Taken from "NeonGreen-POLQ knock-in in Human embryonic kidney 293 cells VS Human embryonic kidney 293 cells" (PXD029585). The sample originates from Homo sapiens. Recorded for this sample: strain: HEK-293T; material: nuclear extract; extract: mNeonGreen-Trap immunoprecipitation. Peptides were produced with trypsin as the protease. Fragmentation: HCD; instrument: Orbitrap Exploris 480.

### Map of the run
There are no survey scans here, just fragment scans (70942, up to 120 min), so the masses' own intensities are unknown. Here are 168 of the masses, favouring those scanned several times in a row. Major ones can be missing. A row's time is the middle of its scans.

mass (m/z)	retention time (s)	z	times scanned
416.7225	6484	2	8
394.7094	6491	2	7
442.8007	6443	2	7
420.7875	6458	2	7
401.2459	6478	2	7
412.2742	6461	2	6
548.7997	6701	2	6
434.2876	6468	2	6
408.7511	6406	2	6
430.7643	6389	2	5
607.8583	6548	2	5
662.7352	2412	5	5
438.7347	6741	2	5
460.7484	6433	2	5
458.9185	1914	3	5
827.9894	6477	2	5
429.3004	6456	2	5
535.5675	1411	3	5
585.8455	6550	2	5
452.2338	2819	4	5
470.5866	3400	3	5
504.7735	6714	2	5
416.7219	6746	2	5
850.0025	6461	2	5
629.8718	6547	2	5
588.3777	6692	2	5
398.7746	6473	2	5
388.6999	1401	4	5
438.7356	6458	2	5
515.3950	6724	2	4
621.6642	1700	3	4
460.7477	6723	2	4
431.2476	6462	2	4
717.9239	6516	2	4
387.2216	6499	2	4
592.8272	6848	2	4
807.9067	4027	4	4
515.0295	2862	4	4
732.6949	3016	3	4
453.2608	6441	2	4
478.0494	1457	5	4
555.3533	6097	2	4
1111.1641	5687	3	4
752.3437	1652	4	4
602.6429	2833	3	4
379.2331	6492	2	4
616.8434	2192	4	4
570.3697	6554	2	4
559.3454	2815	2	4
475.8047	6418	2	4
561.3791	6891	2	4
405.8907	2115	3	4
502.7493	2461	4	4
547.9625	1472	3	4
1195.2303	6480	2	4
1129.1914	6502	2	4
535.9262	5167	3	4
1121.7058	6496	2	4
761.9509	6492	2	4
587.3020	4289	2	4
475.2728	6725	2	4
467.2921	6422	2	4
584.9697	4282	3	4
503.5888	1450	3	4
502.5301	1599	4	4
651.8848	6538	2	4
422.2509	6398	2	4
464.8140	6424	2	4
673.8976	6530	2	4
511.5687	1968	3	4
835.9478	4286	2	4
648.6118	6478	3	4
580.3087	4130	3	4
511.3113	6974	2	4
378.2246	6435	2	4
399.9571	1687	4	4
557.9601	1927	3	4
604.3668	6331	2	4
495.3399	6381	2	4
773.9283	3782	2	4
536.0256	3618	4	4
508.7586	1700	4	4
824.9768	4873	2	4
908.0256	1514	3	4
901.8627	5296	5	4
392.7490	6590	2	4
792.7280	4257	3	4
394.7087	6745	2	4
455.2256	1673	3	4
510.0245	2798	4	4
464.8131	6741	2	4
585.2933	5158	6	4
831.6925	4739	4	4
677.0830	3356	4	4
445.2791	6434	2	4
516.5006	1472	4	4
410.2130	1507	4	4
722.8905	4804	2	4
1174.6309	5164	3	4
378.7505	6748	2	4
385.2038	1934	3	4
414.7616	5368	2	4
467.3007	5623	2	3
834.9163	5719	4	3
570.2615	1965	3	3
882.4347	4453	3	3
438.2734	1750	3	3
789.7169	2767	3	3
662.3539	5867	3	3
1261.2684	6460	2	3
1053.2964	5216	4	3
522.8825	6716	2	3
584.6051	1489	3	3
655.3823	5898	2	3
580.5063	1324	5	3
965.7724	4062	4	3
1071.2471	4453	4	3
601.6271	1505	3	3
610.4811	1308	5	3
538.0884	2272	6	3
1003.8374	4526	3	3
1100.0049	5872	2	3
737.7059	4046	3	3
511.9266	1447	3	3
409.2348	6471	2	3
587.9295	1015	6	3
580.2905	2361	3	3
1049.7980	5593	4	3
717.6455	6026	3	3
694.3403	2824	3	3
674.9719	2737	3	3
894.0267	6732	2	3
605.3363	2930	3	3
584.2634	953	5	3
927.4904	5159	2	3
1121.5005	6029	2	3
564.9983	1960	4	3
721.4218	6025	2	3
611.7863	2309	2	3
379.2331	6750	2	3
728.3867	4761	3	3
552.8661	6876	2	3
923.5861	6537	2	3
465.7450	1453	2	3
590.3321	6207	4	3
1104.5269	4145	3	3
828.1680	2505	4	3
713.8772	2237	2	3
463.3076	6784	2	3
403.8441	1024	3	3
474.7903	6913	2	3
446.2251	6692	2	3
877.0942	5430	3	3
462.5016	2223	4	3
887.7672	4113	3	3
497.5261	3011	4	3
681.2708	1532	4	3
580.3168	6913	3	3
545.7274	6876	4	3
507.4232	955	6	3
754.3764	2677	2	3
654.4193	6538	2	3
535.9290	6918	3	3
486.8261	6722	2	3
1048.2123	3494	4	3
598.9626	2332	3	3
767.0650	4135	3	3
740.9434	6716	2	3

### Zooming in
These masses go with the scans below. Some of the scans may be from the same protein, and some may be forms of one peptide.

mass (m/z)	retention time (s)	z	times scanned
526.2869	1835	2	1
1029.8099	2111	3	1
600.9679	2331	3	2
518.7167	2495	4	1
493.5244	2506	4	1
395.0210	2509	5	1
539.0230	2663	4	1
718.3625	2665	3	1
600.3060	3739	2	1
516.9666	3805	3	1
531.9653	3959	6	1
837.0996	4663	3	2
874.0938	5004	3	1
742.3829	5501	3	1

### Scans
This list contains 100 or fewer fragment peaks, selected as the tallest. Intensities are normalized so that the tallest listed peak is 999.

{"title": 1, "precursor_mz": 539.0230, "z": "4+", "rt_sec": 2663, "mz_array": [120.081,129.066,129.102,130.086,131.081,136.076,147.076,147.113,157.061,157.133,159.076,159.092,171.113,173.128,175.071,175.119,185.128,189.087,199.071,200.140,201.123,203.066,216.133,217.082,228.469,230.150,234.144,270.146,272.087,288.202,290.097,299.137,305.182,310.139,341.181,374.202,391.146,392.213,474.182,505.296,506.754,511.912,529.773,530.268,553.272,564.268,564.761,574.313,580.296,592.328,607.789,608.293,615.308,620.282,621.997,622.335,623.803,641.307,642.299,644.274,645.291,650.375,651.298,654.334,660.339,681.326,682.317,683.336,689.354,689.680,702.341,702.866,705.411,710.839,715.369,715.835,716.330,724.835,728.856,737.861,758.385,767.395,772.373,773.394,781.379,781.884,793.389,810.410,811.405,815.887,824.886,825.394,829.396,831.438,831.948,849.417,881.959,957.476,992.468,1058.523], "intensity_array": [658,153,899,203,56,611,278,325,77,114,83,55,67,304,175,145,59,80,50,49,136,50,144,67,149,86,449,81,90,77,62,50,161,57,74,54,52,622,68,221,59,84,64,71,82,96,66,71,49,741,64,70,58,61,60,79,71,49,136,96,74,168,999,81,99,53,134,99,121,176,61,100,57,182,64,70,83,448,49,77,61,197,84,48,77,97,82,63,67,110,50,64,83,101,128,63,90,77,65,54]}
Marked peaks:
* 147.11 = y1+
* 234.14 = y2+
* 305.18 = y3+
* 392.21 = y4+
* 505.30 = y5+
* 592.33 = y6+
* 705.41 = y7+
* 702.87 = y13++
* 767.40 = y14++
* 831.44 = y15++
* 881.96 = y16++
* 622.00 = y17+++
* 660.34 = y18+++
* 689.35 = y19+++
* 175.07 = b2+
* 290.10 = b3+
* 391.15 = b4+
* 620.28 = b6+
* 992.47 = b9+
* 651.30 = b12++
* 724.84 = b13++
* 781.38 = b14++
* 824.89 = b15++
* 129.10 = y1-H2O+
* 130.09 = y1-NH3+
* 216.13 = y2-H2O+
* 374.20 = y4-H2O+
* 574.31 = y6-H2O+
* 758.39 = y14-H2O++
* 157.06 = b2-H2O+
* 272.09 = b3-H2O+
* 474.18 = b5-H2O+
* 642.30 = b12-H2O++
* 715.84 = b13-H2O++
* 716.33 = b13-NH3++
* 772.37 = b14-H2O++
* 815.89 = b15-H2O++
* 147.08 = a2+
* 131.08 = internal SA-CO
* 159.08 = internal SA
* 173.13 = internal IS-CO
* 189.09 = internal DT-CO
* 199.07 = internal DT-H2O
* 201.12 = internal IS
* 203.07 = internal SD
* 217.08 = internal DT
* 230.15 = internal TK
* 310.14 = internal PPD
* 120.08 = immonium F
* 622.34 = y17+++ 13C
* 781.88 = b14++ 13C
* 825.39 = b15++ 13C
Best match: SSDTTKESRPPDFISISASK (confident, 99%)

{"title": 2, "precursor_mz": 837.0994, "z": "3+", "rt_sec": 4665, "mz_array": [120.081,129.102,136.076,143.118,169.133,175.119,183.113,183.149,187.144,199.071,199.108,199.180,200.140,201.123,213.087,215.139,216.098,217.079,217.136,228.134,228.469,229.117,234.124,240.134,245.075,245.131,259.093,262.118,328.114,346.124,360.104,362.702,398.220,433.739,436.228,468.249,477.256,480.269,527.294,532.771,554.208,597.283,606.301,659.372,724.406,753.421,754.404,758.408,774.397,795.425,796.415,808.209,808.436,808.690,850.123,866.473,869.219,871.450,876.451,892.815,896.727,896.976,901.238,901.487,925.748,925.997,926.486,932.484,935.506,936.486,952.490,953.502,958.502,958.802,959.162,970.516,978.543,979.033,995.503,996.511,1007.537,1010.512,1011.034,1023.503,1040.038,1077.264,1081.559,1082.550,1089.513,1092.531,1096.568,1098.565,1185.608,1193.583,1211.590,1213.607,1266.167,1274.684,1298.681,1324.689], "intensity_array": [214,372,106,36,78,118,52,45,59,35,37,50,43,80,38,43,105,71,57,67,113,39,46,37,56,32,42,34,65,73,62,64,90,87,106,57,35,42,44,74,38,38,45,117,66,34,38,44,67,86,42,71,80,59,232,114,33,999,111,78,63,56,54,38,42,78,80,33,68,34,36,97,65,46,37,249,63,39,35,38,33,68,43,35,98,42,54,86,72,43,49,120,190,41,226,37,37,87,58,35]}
Marked peaks:
* 175.12 = y1+
* 659.37 = y5+
* 774.40 = y6+
* 871.45 = y7+
* 436.23 = y7++
* 970.52 = y8+
* 1098.57 = y9+
* 1185.61 = y10+
* 1298.68 = y11+
* 724.41 = b8+
* 362.70 = b8++
* 795.43 = b9+
* 398.22 = b9++
* 866.47 = b10+
* 433.74 = b10++
* 953.50 = b11+
* 477.26 = b11++
* 1082.55 = b12+
* 1211.59 = b13+
* 606.30 = b13++
* 1324.69 = b14+
* 1081.56 = y9-NH3+
* 936.49 = b11-NH3+
* 468.25 = b11-H2O++
* 532.77 = b12-H2O++
* 1193.58 = b13-H2O+
* 183.11 = internal LS-H2O
* 199.07 = internal SE-H2O
* 200.14 = internal QV-CO
* 201.12 = internal LS
* 213.09 = internal PD
* 216.10 = internal SQ
* 217.08 = internal SE
* 228.13 = internal QV
* 240.13 = internal PAA
* 245.08 = internal DE
* 259.09 = internal EE
* 328.11 = internal SEE-H2O
* 346.12 = internal SEE
Best match: (+42.01)-AKPAATAAAASEELSQVPDEELLR (confident, 99%)

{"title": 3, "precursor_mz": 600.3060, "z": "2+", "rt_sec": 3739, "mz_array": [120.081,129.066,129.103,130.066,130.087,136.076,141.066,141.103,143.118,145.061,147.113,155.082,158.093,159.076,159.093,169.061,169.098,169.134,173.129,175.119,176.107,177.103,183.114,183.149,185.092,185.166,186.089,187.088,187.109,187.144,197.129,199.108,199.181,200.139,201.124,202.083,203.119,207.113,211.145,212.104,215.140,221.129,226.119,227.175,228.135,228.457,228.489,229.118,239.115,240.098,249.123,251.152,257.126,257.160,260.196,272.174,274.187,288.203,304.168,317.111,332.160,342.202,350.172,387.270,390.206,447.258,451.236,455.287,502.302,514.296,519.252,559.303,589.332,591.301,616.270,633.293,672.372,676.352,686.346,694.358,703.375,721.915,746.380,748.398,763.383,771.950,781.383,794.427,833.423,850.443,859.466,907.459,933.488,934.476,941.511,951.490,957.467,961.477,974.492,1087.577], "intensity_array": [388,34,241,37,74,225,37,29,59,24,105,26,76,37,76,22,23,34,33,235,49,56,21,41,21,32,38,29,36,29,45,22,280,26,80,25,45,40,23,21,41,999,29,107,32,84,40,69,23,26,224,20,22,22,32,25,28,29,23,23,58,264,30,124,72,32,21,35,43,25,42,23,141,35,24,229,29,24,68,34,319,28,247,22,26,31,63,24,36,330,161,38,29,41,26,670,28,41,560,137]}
Marked peaks:
* 175.12 = y1+
* 274.19 = y2+
* 387.27 = y3+
* 502.30 = y4+
* 589.33 = y5+
* 703.38 = y6+
* 850.44 = y7+
* 951.49 = y8+
* 249.12 = b2+
* 350.17 = b3+
* 158.09 = y1-NH3+
* 257.16 = y2-NH3+
* 686.35 = y6-NH3+
* 833.42 = y7-NH3+
* 933.49 = y8-H2O+
* 332.16 = b3-H2O+
* 221.13 = a2+
* 591.30 = precursor-H2O++
* 201.12 = internal DL-CO
* 202.08 = internal NS
* 229.12 = internal DL
* 317.11 = internal NSD
* 120.08 = immonium F
Best match: TFTFNSDLVR (confident, 99%)
Probably co-isolated: ILDLLNEGSAR [z=2] - b2+ 227.18, b3+ 342.20, b4+ 455.29, y5+ 519.25, y6+ 633.29, y7+ 746.38, y8+ 859.47, y9+ 974.49, y10+ 1087.58

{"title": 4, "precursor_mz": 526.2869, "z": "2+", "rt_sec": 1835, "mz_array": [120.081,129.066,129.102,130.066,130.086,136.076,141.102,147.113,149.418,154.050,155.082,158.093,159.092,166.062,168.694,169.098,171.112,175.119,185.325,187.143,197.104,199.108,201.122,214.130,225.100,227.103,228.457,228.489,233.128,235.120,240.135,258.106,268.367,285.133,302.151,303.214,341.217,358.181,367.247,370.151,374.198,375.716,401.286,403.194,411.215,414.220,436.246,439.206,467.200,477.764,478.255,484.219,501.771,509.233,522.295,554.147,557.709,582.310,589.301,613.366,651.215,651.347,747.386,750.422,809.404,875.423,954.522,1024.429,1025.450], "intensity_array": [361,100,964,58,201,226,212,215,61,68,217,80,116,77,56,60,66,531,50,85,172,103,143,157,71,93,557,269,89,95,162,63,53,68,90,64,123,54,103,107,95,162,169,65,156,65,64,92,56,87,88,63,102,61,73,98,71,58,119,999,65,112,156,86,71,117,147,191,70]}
Marked peaks:
* 175.12 = y1+
* 401.29 = y3+
* 613.37 = y5+
* 750.42 = y6+
* 375.72 = y6++
* 954.52 = y8+
* 477.76 = y8++
* 155.08 = b2+
* 302.15 = b3+
* 439.21 = b4+
* 158.09 = y1-NH3+
* 411.22 = a4+
* 120.08 = immonium F
Best match: PGFHPDLLR (confident, 99%)

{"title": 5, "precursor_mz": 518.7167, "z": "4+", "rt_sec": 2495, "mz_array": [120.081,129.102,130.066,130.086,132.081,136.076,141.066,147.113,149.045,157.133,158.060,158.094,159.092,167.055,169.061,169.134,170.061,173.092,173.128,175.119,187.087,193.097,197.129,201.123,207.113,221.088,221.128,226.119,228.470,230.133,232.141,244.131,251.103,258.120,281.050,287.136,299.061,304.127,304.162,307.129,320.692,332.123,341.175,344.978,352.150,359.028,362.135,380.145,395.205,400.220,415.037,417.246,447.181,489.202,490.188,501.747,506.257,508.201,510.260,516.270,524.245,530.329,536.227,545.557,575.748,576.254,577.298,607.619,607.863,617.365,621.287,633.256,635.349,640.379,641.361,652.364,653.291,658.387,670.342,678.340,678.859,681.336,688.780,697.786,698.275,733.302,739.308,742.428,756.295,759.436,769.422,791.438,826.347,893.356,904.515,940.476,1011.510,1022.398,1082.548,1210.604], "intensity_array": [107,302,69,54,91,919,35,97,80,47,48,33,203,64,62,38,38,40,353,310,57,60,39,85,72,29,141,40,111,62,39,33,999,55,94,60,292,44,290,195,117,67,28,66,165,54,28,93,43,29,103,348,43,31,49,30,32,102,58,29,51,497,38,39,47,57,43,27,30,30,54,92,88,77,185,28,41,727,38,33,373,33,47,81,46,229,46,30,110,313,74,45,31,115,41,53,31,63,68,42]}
Marked peaks:
* 175.12 = y1+
* 232.14 = y2+
* 395.21 = y3+
* 524.25 = y4+
* 653.29 = y5+
* 756.30 = y6+
* 893.36 = y7+
* 447.18 = y7++
* 1022.40 = y8+
* 575.75 = y9++
* 633.26 = y10++
* 697.79 = y11++
* 733.30 = y12++
* 489.20 = y12+++
* 826.35 = y13++
* 158.09 = y1-NH3+
* 688.78 = y11-H2O++
* 169.06 = b2-H2O+
* 332.12 = b3-H2O+
* 136.08 = immonium Y
* 159.09 = immonium W
* 576.25 = y9++ 13C
Best match: EGYAWAEDKEHCEEYGR (confident, 99%)

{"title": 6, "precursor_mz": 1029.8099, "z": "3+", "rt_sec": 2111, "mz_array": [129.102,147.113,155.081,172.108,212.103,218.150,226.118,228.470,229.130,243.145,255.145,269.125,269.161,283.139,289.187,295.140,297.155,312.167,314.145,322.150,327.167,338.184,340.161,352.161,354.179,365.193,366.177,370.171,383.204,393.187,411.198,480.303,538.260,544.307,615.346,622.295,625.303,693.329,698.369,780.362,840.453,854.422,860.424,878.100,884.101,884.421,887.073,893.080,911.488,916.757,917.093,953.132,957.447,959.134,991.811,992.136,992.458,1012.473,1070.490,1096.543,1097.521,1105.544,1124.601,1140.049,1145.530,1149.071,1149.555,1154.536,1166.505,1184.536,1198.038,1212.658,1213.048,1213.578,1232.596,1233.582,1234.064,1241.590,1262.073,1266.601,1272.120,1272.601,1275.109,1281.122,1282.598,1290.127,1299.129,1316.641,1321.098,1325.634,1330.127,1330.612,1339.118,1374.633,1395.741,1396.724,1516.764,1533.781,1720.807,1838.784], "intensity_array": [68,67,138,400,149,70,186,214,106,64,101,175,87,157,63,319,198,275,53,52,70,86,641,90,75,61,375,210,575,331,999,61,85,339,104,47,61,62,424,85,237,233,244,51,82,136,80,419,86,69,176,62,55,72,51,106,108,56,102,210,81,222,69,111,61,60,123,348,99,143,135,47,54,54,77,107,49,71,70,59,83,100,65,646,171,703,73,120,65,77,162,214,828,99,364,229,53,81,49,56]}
Marked peaks:
* 147.11 = y1+
* 218.15 = y2+
* 289.19 = y3+
* 544.31 = y6+
* 615.35 = y7+
* 840.45 = y10+
* 911.49 = y11+
* 1124.60 = y13+
* 1395.74 = y16+
* 698.37 = y16++
* 1720.81 = y19+
* 1070.49 = y24++
* 1154.54 = y26++
* 1198.04 = y27++
* 1233.58 = y28++
* 1262.07 = y29++
* 1339.12 = y31++
* 1374.63 = y32++
* 212.10 = b3+
* 269.13 = b4+
* 340.16 = b5+
* 411.20 = b6+
* 622.30 = b9+
* 693.33 = b10+
* 780.36 = b11+
* 1321.10 = b32++
* 129.10 = y1-H2O+
* 1105.54 = y26-H3PO4++
* 1145.53 = y26-H2O++
* 1149.07 = y27-H3PO4++
* 1241.59 = y30-H3PO4++
* 1290.13 = y31-H3PO4++
* 1330.13 = y31-H2O++
* 1330.61 = y31-NH3++
* 1325.63 = y32-H3PO4++
* 322.15 = b5-H2O+
* 393.19 = b6-H2O+
* 312.17 = a5+
* 383.20 = a6+
* 155.08 = internal GP
* 226.12 = internal PGA
* 283.14 = internal GPGA
* 297.16 = internal PGAA
* 327.17 = internal ASPA
* 370.17 = internal PGGAS
Best match: GGPGAAPGGASPASSSSAASS(+79.97)PSSGRAPGAAPSAAAK (likely, 70%); else GGPGAAPGGASPASSSSAAS(+79.97)SPSSGRAPGAAPSAAAK (unlikely, 10%)
The site of the modification is ambiguous.

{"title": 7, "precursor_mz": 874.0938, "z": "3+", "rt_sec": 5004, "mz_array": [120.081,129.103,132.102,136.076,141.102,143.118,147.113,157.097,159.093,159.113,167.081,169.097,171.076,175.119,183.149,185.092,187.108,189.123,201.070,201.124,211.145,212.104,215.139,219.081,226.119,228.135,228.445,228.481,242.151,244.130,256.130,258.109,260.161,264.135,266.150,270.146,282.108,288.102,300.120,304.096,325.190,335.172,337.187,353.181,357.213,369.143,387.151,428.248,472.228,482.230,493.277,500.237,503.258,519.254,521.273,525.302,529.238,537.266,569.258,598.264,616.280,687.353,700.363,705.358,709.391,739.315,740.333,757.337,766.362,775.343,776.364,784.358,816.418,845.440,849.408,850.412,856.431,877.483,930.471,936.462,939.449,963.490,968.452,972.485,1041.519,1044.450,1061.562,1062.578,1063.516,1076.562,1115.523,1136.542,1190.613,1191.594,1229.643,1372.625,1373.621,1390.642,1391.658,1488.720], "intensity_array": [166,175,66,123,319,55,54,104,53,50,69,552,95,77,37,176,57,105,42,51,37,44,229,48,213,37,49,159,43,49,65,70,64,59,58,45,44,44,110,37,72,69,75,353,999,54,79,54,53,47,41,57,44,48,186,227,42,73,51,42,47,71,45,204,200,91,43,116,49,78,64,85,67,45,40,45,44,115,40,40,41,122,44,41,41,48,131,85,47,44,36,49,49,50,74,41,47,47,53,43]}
Marked peaks:
* 132.10 = y1+
* 189.12 = y2+
* 260.16 = y3+
* 357.21 = y4+
* 428.25 = y5+
* 525.30 = y6+
* 709.39 = y8+
* 877.48 = y10+
* 1061.56 = y12+
* 1229.64 = y14+
* 775.34 = b8+
* 1390.64 = b15+
* 242.15 = y3-H2O+
* 171.08 = b2-H2O+
* 258.11 = b3-H2O+
* 757.34 = b8-H2O+
* 1044.45 = b11-H2O+
* 1372.63 = b15-H2O+
* 226.12 = internal PAG
* 256.13 = internal SPA
* 266.15 = internal PAP
* 282.11 = internal PSD-H2O
* 288.10 = internal PCS
* 300.12 = internal PSD
* 337.19 = internal PAPA
* 353.18 = internal SPAP
* 387.15 = internal SPSD
* 500.24 = internal PSDSL
* 521.27 = internal PAPSPA
* 537.27 = internal PSPAPS
* 1373.62 = b15-H2O+ 13C
Best match: STSPSDSLPCSLAGSPAPSPAPSPAPAGL picked at isotope +1 (probable, 90%)

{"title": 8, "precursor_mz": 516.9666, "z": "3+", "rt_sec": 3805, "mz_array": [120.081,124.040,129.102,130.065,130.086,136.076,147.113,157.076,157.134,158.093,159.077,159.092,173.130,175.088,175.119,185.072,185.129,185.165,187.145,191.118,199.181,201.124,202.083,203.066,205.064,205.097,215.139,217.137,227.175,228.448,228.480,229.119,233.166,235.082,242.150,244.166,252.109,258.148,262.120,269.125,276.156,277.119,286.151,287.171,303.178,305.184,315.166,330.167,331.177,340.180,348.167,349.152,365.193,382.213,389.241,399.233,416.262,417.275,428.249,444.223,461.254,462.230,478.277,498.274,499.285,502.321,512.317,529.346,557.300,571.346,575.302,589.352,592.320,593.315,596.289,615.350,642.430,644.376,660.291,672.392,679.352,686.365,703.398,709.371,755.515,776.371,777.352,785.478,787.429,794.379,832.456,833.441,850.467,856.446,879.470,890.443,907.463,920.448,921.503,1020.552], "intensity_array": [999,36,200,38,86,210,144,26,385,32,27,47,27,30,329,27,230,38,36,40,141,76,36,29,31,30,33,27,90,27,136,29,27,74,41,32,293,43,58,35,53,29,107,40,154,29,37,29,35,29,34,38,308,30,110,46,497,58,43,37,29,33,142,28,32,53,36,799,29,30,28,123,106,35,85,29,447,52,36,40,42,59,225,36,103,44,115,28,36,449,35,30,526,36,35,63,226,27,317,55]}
Marked peaks:
* 175.12 = y1+
* 303.18 = y2+
* 416.26 = y3+
* 529.35 = y4+
* 642.43 = y5+
* 755.52 = y6+
* 252.11 = b2+
* 365.19 = b3+
* 478.28 = b4+
* 592.32 = b5+
* 679.35 = b6+
* 340.18 = b6++
* 794.38 = b7+
* 907.46 = b8+
* 1020.55 = b9+
* 158.09 = y1-NH3+
* 286.15 = y2-NH3+
* 399.23 = y3-NH3+
* 512.32 = y4-NH3+
* 235.08 = b2-NH3+
* 348.17 = b3-NH3+
* 461.25 = b4-NH3+
* 331.18 = b6-H2O++
* 776.37 = b7-H2O+
* 777.35 = b7-NH3+
* 890.44 = b8-NH3+
* 615.35 = b11-NH3++
* 879.47 = a8+
* 199.18 = internal IL-CO
* 201.12 = internal DL-CO
* 202.08 = internal NS
* 203.07 = internal SD
* 227.18 = internal IL
* 229.12 = internal DL
* 242.15 = internal LQ
* 315.17 = internal LNS
* 428.25 = internal ILNS
Best match: NHILNSDLLLLQR (confident, 99%)
Probably co-isolated: LAFNSLLEK [z=2] - y1+ 147.11, b2+ 185.13, y2+ 276.16, y3+ 389.24, y4+ 502.32, y5+ 589.35, y6+ 703.40, y7+ 850.47, y8+ 921.50

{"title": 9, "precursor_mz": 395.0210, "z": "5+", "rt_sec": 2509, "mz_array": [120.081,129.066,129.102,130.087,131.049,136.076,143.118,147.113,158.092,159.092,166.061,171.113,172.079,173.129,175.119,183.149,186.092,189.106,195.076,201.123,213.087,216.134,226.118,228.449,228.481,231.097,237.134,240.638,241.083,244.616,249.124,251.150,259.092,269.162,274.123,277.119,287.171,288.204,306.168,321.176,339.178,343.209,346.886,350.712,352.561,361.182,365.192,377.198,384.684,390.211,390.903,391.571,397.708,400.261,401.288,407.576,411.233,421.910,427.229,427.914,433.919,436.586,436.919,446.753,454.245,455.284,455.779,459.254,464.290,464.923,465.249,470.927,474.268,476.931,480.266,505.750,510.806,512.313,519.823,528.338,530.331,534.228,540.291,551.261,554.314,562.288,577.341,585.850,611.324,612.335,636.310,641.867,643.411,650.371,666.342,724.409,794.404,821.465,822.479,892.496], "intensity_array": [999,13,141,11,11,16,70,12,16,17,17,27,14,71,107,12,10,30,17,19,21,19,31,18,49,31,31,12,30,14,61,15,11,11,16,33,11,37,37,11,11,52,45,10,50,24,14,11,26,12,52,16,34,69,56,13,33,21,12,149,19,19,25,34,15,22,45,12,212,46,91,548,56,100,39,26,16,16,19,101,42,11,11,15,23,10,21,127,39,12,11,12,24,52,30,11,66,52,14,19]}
Marked peaks:
* 175.12 = y1+
* 361.18 = y3+
* 474.27 = y4+
* 611.32 = y5+
* 306.17 = y5++
* 724.41 = y6+
* 821.47 = y7+
* 411.23 = y7++
* 892.50 = y8+
* 446.75 = y8++
* 510.81 = y9++
* 554.31 = y10++
* 407.58 = y11+++
* 436.59 = y12+++
* 237.13 = b2+
* 365.19 = b3+
* 551.26 = b5+
* 540.29 = b10++
* 158.09 = y1-NH3+
* 534.23 = b5-NH3+
* 436.92 = y12+++ 13C
Best match: VHQEGLSLSKAPIHLGER (probable, 90%)
Probably co-isolated: VACIGAWHPAR [z=3] - b2+ 171.11, b3+ 274.12, y3+ 343.21, y4+ 480.27, y5+ 666.34, y7+ 794.40

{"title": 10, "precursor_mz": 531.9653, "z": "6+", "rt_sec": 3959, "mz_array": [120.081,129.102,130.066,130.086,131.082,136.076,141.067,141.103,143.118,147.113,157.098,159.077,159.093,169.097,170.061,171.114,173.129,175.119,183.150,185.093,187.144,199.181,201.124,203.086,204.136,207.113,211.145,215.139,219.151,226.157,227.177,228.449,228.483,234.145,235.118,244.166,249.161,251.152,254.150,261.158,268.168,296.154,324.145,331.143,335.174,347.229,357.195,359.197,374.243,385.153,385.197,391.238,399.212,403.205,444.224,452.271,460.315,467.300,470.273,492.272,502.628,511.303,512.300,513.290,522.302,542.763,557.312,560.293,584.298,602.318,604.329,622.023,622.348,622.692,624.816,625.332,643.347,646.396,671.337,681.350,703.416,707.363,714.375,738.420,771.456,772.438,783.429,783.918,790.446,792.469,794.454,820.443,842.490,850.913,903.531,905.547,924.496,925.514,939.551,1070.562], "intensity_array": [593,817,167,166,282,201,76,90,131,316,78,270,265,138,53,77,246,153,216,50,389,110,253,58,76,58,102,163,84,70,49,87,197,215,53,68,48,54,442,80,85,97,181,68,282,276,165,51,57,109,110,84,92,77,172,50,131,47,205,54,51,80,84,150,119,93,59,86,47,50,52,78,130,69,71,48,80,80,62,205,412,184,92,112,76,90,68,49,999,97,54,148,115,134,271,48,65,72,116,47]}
Marked peaks:
* 147.11 = y1+
* 261.16 = y2+
* 131.08 = y2++
* 374.24 = y3+
* 511.30 = y4+
* 771.46 = y6+
* 842.49 = y7+
* 939.55 = y8+
* 470.27 = y8++
* 171.11 = b2+
* 467.30 = b5+
* 502.63 = b15+++
* 622.02 = b18+++
* 129.10 = y1-H2O+
* 130.09 = y1-NH3+
* 141.10 = b3-H2O++
* 143.12 = a2+
* 120.08 = immonium F
Best match: AVKPAVLGTPHSLPHLMNPSISPAFLHLNK (probable, 90%)

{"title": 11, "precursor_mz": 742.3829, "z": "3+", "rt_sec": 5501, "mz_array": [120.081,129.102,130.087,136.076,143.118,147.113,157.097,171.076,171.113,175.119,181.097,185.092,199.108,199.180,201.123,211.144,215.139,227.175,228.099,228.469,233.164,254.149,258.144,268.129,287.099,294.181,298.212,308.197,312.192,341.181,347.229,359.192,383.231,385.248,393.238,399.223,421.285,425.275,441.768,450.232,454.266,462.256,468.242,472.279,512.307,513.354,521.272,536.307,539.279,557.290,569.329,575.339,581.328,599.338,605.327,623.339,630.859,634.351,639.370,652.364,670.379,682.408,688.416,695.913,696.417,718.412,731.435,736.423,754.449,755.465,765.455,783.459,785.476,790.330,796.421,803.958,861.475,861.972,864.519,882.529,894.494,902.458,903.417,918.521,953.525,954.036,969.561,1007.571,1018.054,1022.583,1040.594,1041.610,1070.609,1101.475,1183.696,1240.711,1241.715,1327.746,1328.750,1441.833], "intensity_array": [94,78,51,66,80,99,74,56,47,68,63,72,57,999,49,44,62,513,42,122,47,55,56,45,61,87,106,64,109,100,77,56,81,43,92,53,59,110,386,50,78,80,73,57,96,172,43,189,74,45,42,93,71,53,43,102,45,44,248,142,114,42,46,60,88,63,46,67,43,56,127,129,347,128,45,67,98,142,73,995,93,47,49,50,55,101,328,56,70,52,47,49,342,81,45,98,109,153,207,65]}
Marked peaks:
* 147.11 = y1+
* 731.44 = y7+
* 894.49 = y8+
* 1007.57 = y9+
* 718.41 = y13++
* 790.33 = b7+
* 903.42 = b8+
* 129.10 = y1-H2O+
* 130.09 = y1-NH3+
* 201.12 = y2-NH3+
* 1101.48 = b10-H2O+
* 136.08 = immonium Y
Best match: RQSSESDIESVIYTIEAVAK (probable, 90%)
Probably co-isolated: LIASSPTLISGITSPPLLDSIK [z=3] - b2+ 227.18, b3+ 298.21, y3+ 347.23, b4+ 385.25, y4+ 462.26, b5+ 472.28, b6+ 569.33, y5+ 575.34, b7+ 670.38, b8+ 783.46, y7+ 785.48, y8+ 882.53, y9+ 969.56, b11+ 1040.59, y10+ 1070.61, y11+ 1183.70, y12+ 1240.71, y13+ 1327.75

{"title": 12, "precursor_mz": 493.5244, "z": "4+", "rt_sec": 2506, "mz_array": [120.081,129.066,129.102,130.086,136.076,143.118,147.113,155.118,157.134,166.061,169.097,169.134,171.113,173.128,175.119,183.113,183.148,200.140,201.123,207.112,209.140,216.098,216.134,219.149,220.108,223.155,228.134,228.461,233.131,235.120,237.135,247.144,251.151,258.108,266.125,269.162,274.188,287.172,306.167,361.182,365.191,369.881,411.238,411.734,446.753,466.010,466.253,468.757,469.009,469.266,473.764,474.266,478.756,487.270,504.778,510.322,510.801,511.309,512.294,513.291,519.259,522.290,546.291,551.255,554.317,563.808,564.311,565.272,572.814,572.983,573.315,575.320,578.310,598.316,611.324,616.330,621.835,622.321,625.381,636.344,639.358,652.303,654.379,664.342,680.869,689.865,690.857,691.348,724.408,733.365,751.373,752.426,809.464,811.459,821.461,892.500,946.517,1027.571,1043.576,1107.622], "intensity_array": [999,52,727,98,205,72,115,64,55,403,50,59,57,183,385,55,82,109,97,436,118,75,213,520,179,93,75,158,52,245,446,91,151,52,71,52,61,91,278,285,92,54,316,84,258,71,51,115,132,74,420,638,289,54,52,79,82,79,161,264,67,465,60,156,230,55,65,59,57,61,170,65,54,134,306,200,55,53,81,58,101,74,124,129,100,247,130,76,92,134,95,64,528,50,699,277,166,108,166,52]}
The same neutral mass as scan 9, in a different charge state and at about the same time. Recurring here: scan 9's y5++, y6+, y7+, y7++, y8+, y8++, y9++ and y10++.
Marked peaks:
* 175.12 = y1+
* 361.18 = y3+
* 474.27 = y4+
* 611.32 = y5+
* 306.17 = y5++
* 724.41 = y6+
* 821.46 = y7+
* 411.24 = y7++
* 892.50 = y8+
* 446.75 = y8++
* 510.80 = y9++
* 1107.62 = y10+
* 554.32 = y10++
* 369.88 = y10+++
* 654.38 = y12++
* 468.76 = y17++++
* 237.14 = b2+
* 365.19 = b3+
* 551.26 = b5+
* 664.34 = b6+
* 751.37 = b7+
* 733.37 = b7-H2O+
* 209.14 = a2+
* 636.34 = a6+
* 269.16 = internal SKA-H2O
* 287.17 = internal SKA
* 469.01 = y17++++ 13C
Best match: VHQEGLSLSKAPIHLGER (confident, 99%)

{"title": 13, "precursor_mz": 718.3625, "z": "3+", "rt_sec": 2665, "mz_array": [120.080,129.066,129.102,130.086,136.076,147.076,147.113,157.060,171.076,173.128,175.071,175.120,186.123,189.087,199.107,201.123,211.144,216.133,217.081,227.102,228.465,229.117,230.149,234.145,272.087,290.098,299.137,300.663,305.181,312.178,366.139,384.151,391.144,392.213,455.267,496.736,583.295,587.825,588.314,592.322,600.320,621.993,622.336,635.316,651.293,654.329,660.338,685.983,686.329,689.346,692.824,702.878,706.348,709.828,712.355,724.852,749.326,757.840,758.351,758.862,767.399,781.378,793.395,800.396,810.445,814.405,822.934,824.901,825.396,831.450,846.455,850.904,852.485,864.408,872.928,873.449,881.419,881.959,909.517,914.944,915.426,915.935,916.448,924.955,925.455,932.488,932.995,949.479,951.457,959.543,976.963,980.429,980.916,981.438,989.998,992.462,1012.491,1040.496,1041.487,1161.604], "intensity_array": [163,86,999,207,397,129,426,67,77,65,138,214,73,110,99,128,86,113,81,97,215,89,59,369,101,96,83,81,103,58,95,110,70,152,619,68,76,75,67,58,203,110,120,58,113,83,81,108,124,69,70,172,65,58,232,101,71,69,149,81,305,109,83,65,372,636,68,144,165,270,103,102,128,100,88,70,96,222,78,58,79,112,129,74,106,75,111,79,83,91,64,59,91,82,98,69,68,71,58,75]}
The same neutral mass as scan 1, in a different charge state and at about the same time. Shared peaks include that scan's y6+, y13++, y14++, y15++, y16++, y17+++, y18+++ and y19+++.
Marked peaks:
* 147.11 = y1+
* 234.15 = y2+
* 305.18 = y3+
* 392.21 = y4+
* 592.32 = y6+
* 852.49 = y8+
* 1161.60 = y11+
* 702.88 = y13++
* 767.40 = y14++
* 831.45 = y15++
* 881.96 = y16++
* 932.49 = y17++
* 621.99 = y17+++
* 990.00 = y18++
* 660.34 = y18+++
* 689.35 = y19+++
* 175.07 = b2+
* 290.10 = b3+
* 391.14 = b4+
* 749.33 = b7+
* 992.46 = b9+
* 496.74 = b9++
* 651.29 = b12++
* 781.38 = b14++
* 824.90 = b15++
* 881.42 = b16++
* 924.96 = b17++
* 129.10 = y1-H2O+
* 130.09 = y1-NH3+
* 216.13 = y2-H2O+
* 822.93 = y15-NH3++
* 873.45 = y16-NH3++
* 157.06 = b2-H2O+
* 272.09 = b3-H2O+
* 872.93 = b16-NH3++
* 915.94 = b17-H2O++
* 916.45 = b17-NH3++
* 951.46 = b18-H2O++
* 147.08 = a2+
* 712.36 = precursor-H2O+++
* 120.08 = immonium F
* 825.40 = b15++ 13C
* 925.46 = b17++ 13C
* 933.00 = y17++ 13C
Best match: SSDTTKESRPPDFISISASK (confident, 99%)

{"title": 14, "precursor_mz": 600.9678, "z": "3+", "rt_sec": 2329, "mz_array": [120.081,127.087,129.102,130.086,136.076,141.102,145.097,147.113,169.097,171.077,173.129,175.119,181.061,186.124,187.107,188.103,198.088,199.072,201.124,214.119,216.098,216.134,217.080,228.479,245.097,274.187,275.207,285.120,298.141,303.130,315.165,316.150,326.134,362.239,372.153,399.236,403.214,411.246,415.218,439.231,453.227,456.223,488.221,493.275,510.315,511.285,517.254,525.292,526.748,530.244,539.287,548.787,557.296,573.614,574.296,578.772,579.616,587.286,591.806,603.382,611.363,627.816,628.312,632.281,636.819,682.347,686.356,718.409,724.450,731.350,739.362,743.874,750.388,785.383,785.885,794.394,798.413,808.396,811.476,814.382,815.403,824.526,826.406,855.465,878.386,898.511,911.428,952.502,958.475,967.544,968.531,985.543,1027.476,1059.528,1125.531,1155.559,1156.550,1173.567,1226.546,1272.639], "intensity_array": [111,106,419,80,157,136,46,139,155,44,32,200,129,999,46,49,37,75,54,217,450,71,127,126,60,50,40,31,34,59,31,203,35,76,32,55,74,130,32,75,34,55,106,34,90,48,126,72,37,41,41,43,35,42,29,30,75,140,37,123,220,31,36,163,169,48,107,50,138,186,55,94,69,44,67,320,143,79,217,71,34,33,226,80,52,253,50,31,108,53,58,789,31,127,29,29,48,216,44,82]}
Marked peaks:
* 147.11 = y1+
* 275.21 = y2+
* 362.24 = y3+
* 603.38 = y6+
* 718.41 = y7+
* 855.47 = y8+
* 958.48 = y9+
* 1059.53 = y10+
* 1173.57 = y11+
* 587.29 = y11++
* 1272.64 = y12+
* 636.82 = y12++
* 686.36 = y13++
* 743.87 = y14++
* 794.39 = y15++
* 214.12 = b2+
* 315.17 = b3+
* 129.10 = y1-H2O+
* 130.09 = y1-NH3+
* 1155.56 = y11-H2O+
* 1156.55 = y11-NH3+
* 578.77 = y11-NH3++
* 627.82 = y12-H2O++
* 628.31 = y12-NH3++
* 785.38 = y15-H2O++
* 785.89 = y15-NH3++
* 298.14 = b3-NH3+
* 186.12 = a2+
* 316.15 = internal VTD
* 415.22 = internal VTDV
Best match: NVTDVVNTCHDAGISKK (confident, 99%)
Probably co-isolated: IERPGEGSPM(+15.99)VDNPMR [z=3] - y1+ 175.12, b3+ 399.24, y3+ 403.21, y4+ 517.25, y5+ 632.28, b6+ 682.35, y6+ 731.35, b8+ 826.41, y7+ 878.39

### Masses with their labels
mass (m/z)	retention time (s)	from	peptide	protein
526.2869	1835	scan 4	PGFHPDLLR	KLF16
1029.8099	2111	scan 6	GGPGAAPGGASPASSSSAASS(+79.97)PSSGRAPGAAPSAAAK (uncertain)	KLF16, if the peptide is right
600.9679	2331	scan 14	NVTDVVNTCHDAGISKK	RTCB
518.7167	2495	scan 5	EGYAWAEDKEHCEEYGR	RTCB
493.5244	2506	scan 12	VHQEGLSLSKAPIHLGER	ZNF623
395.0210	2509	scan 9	VHQEGLSLSKAPIHLGER	ZNF623
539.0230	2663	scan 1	SSDTTKESRPPDFISISASK	BBX
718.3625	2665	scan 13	SSDTTKESRPPDFISISASK	BBX
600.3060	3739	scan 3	TFTFNSDLVR	ZNF623
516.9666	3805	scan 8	NHILNSDLLLLQR	ZNF623
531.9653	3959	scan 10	AVKPAVLGTPHSLPHLMNPSISPAFLHLNK	RAVER2
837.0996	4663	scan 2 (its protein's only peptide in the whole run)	(+42.01)-AKPAATAAAASEELSQVPDEELLR	CCDC85C (rests on one peptide)
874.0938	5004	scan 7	STSPSDSLPCSLAGSPAPSPAPSPAPAGL picked at isotope +1	KLF16
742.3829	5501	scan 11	RQSSESDIESVIYTIEAVAK	BBX

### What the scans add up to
- Scans 1, 11 and 13: 2 peptides of HMG box transcription factor BBX (BBX, Q8WY36). These scans cover residues 476-495 and 543-562 of its 941 residues.
- Scans 3, 8, 9 and 12: 3 peptides of Zinc finger protein 623 (ZNF623, O75123). These scans cover residues 103-115, 131-140 and 508-525 of its 536 residues.
- Scans 4 and 7: 2 peptides of Krueppel-like factor 16 (KLF16, Q9BXK1). These scans cover residues 210-218 and 224-252 of its 252 residues. Scan 6 may belong here too.
- Scans 5 and 14: 2 peptides of RNA-splicing ligase RtcB homolog (RTCB, Q9Y3I0). These scans cover residues 182-198 and 477-493 of its 505 residues.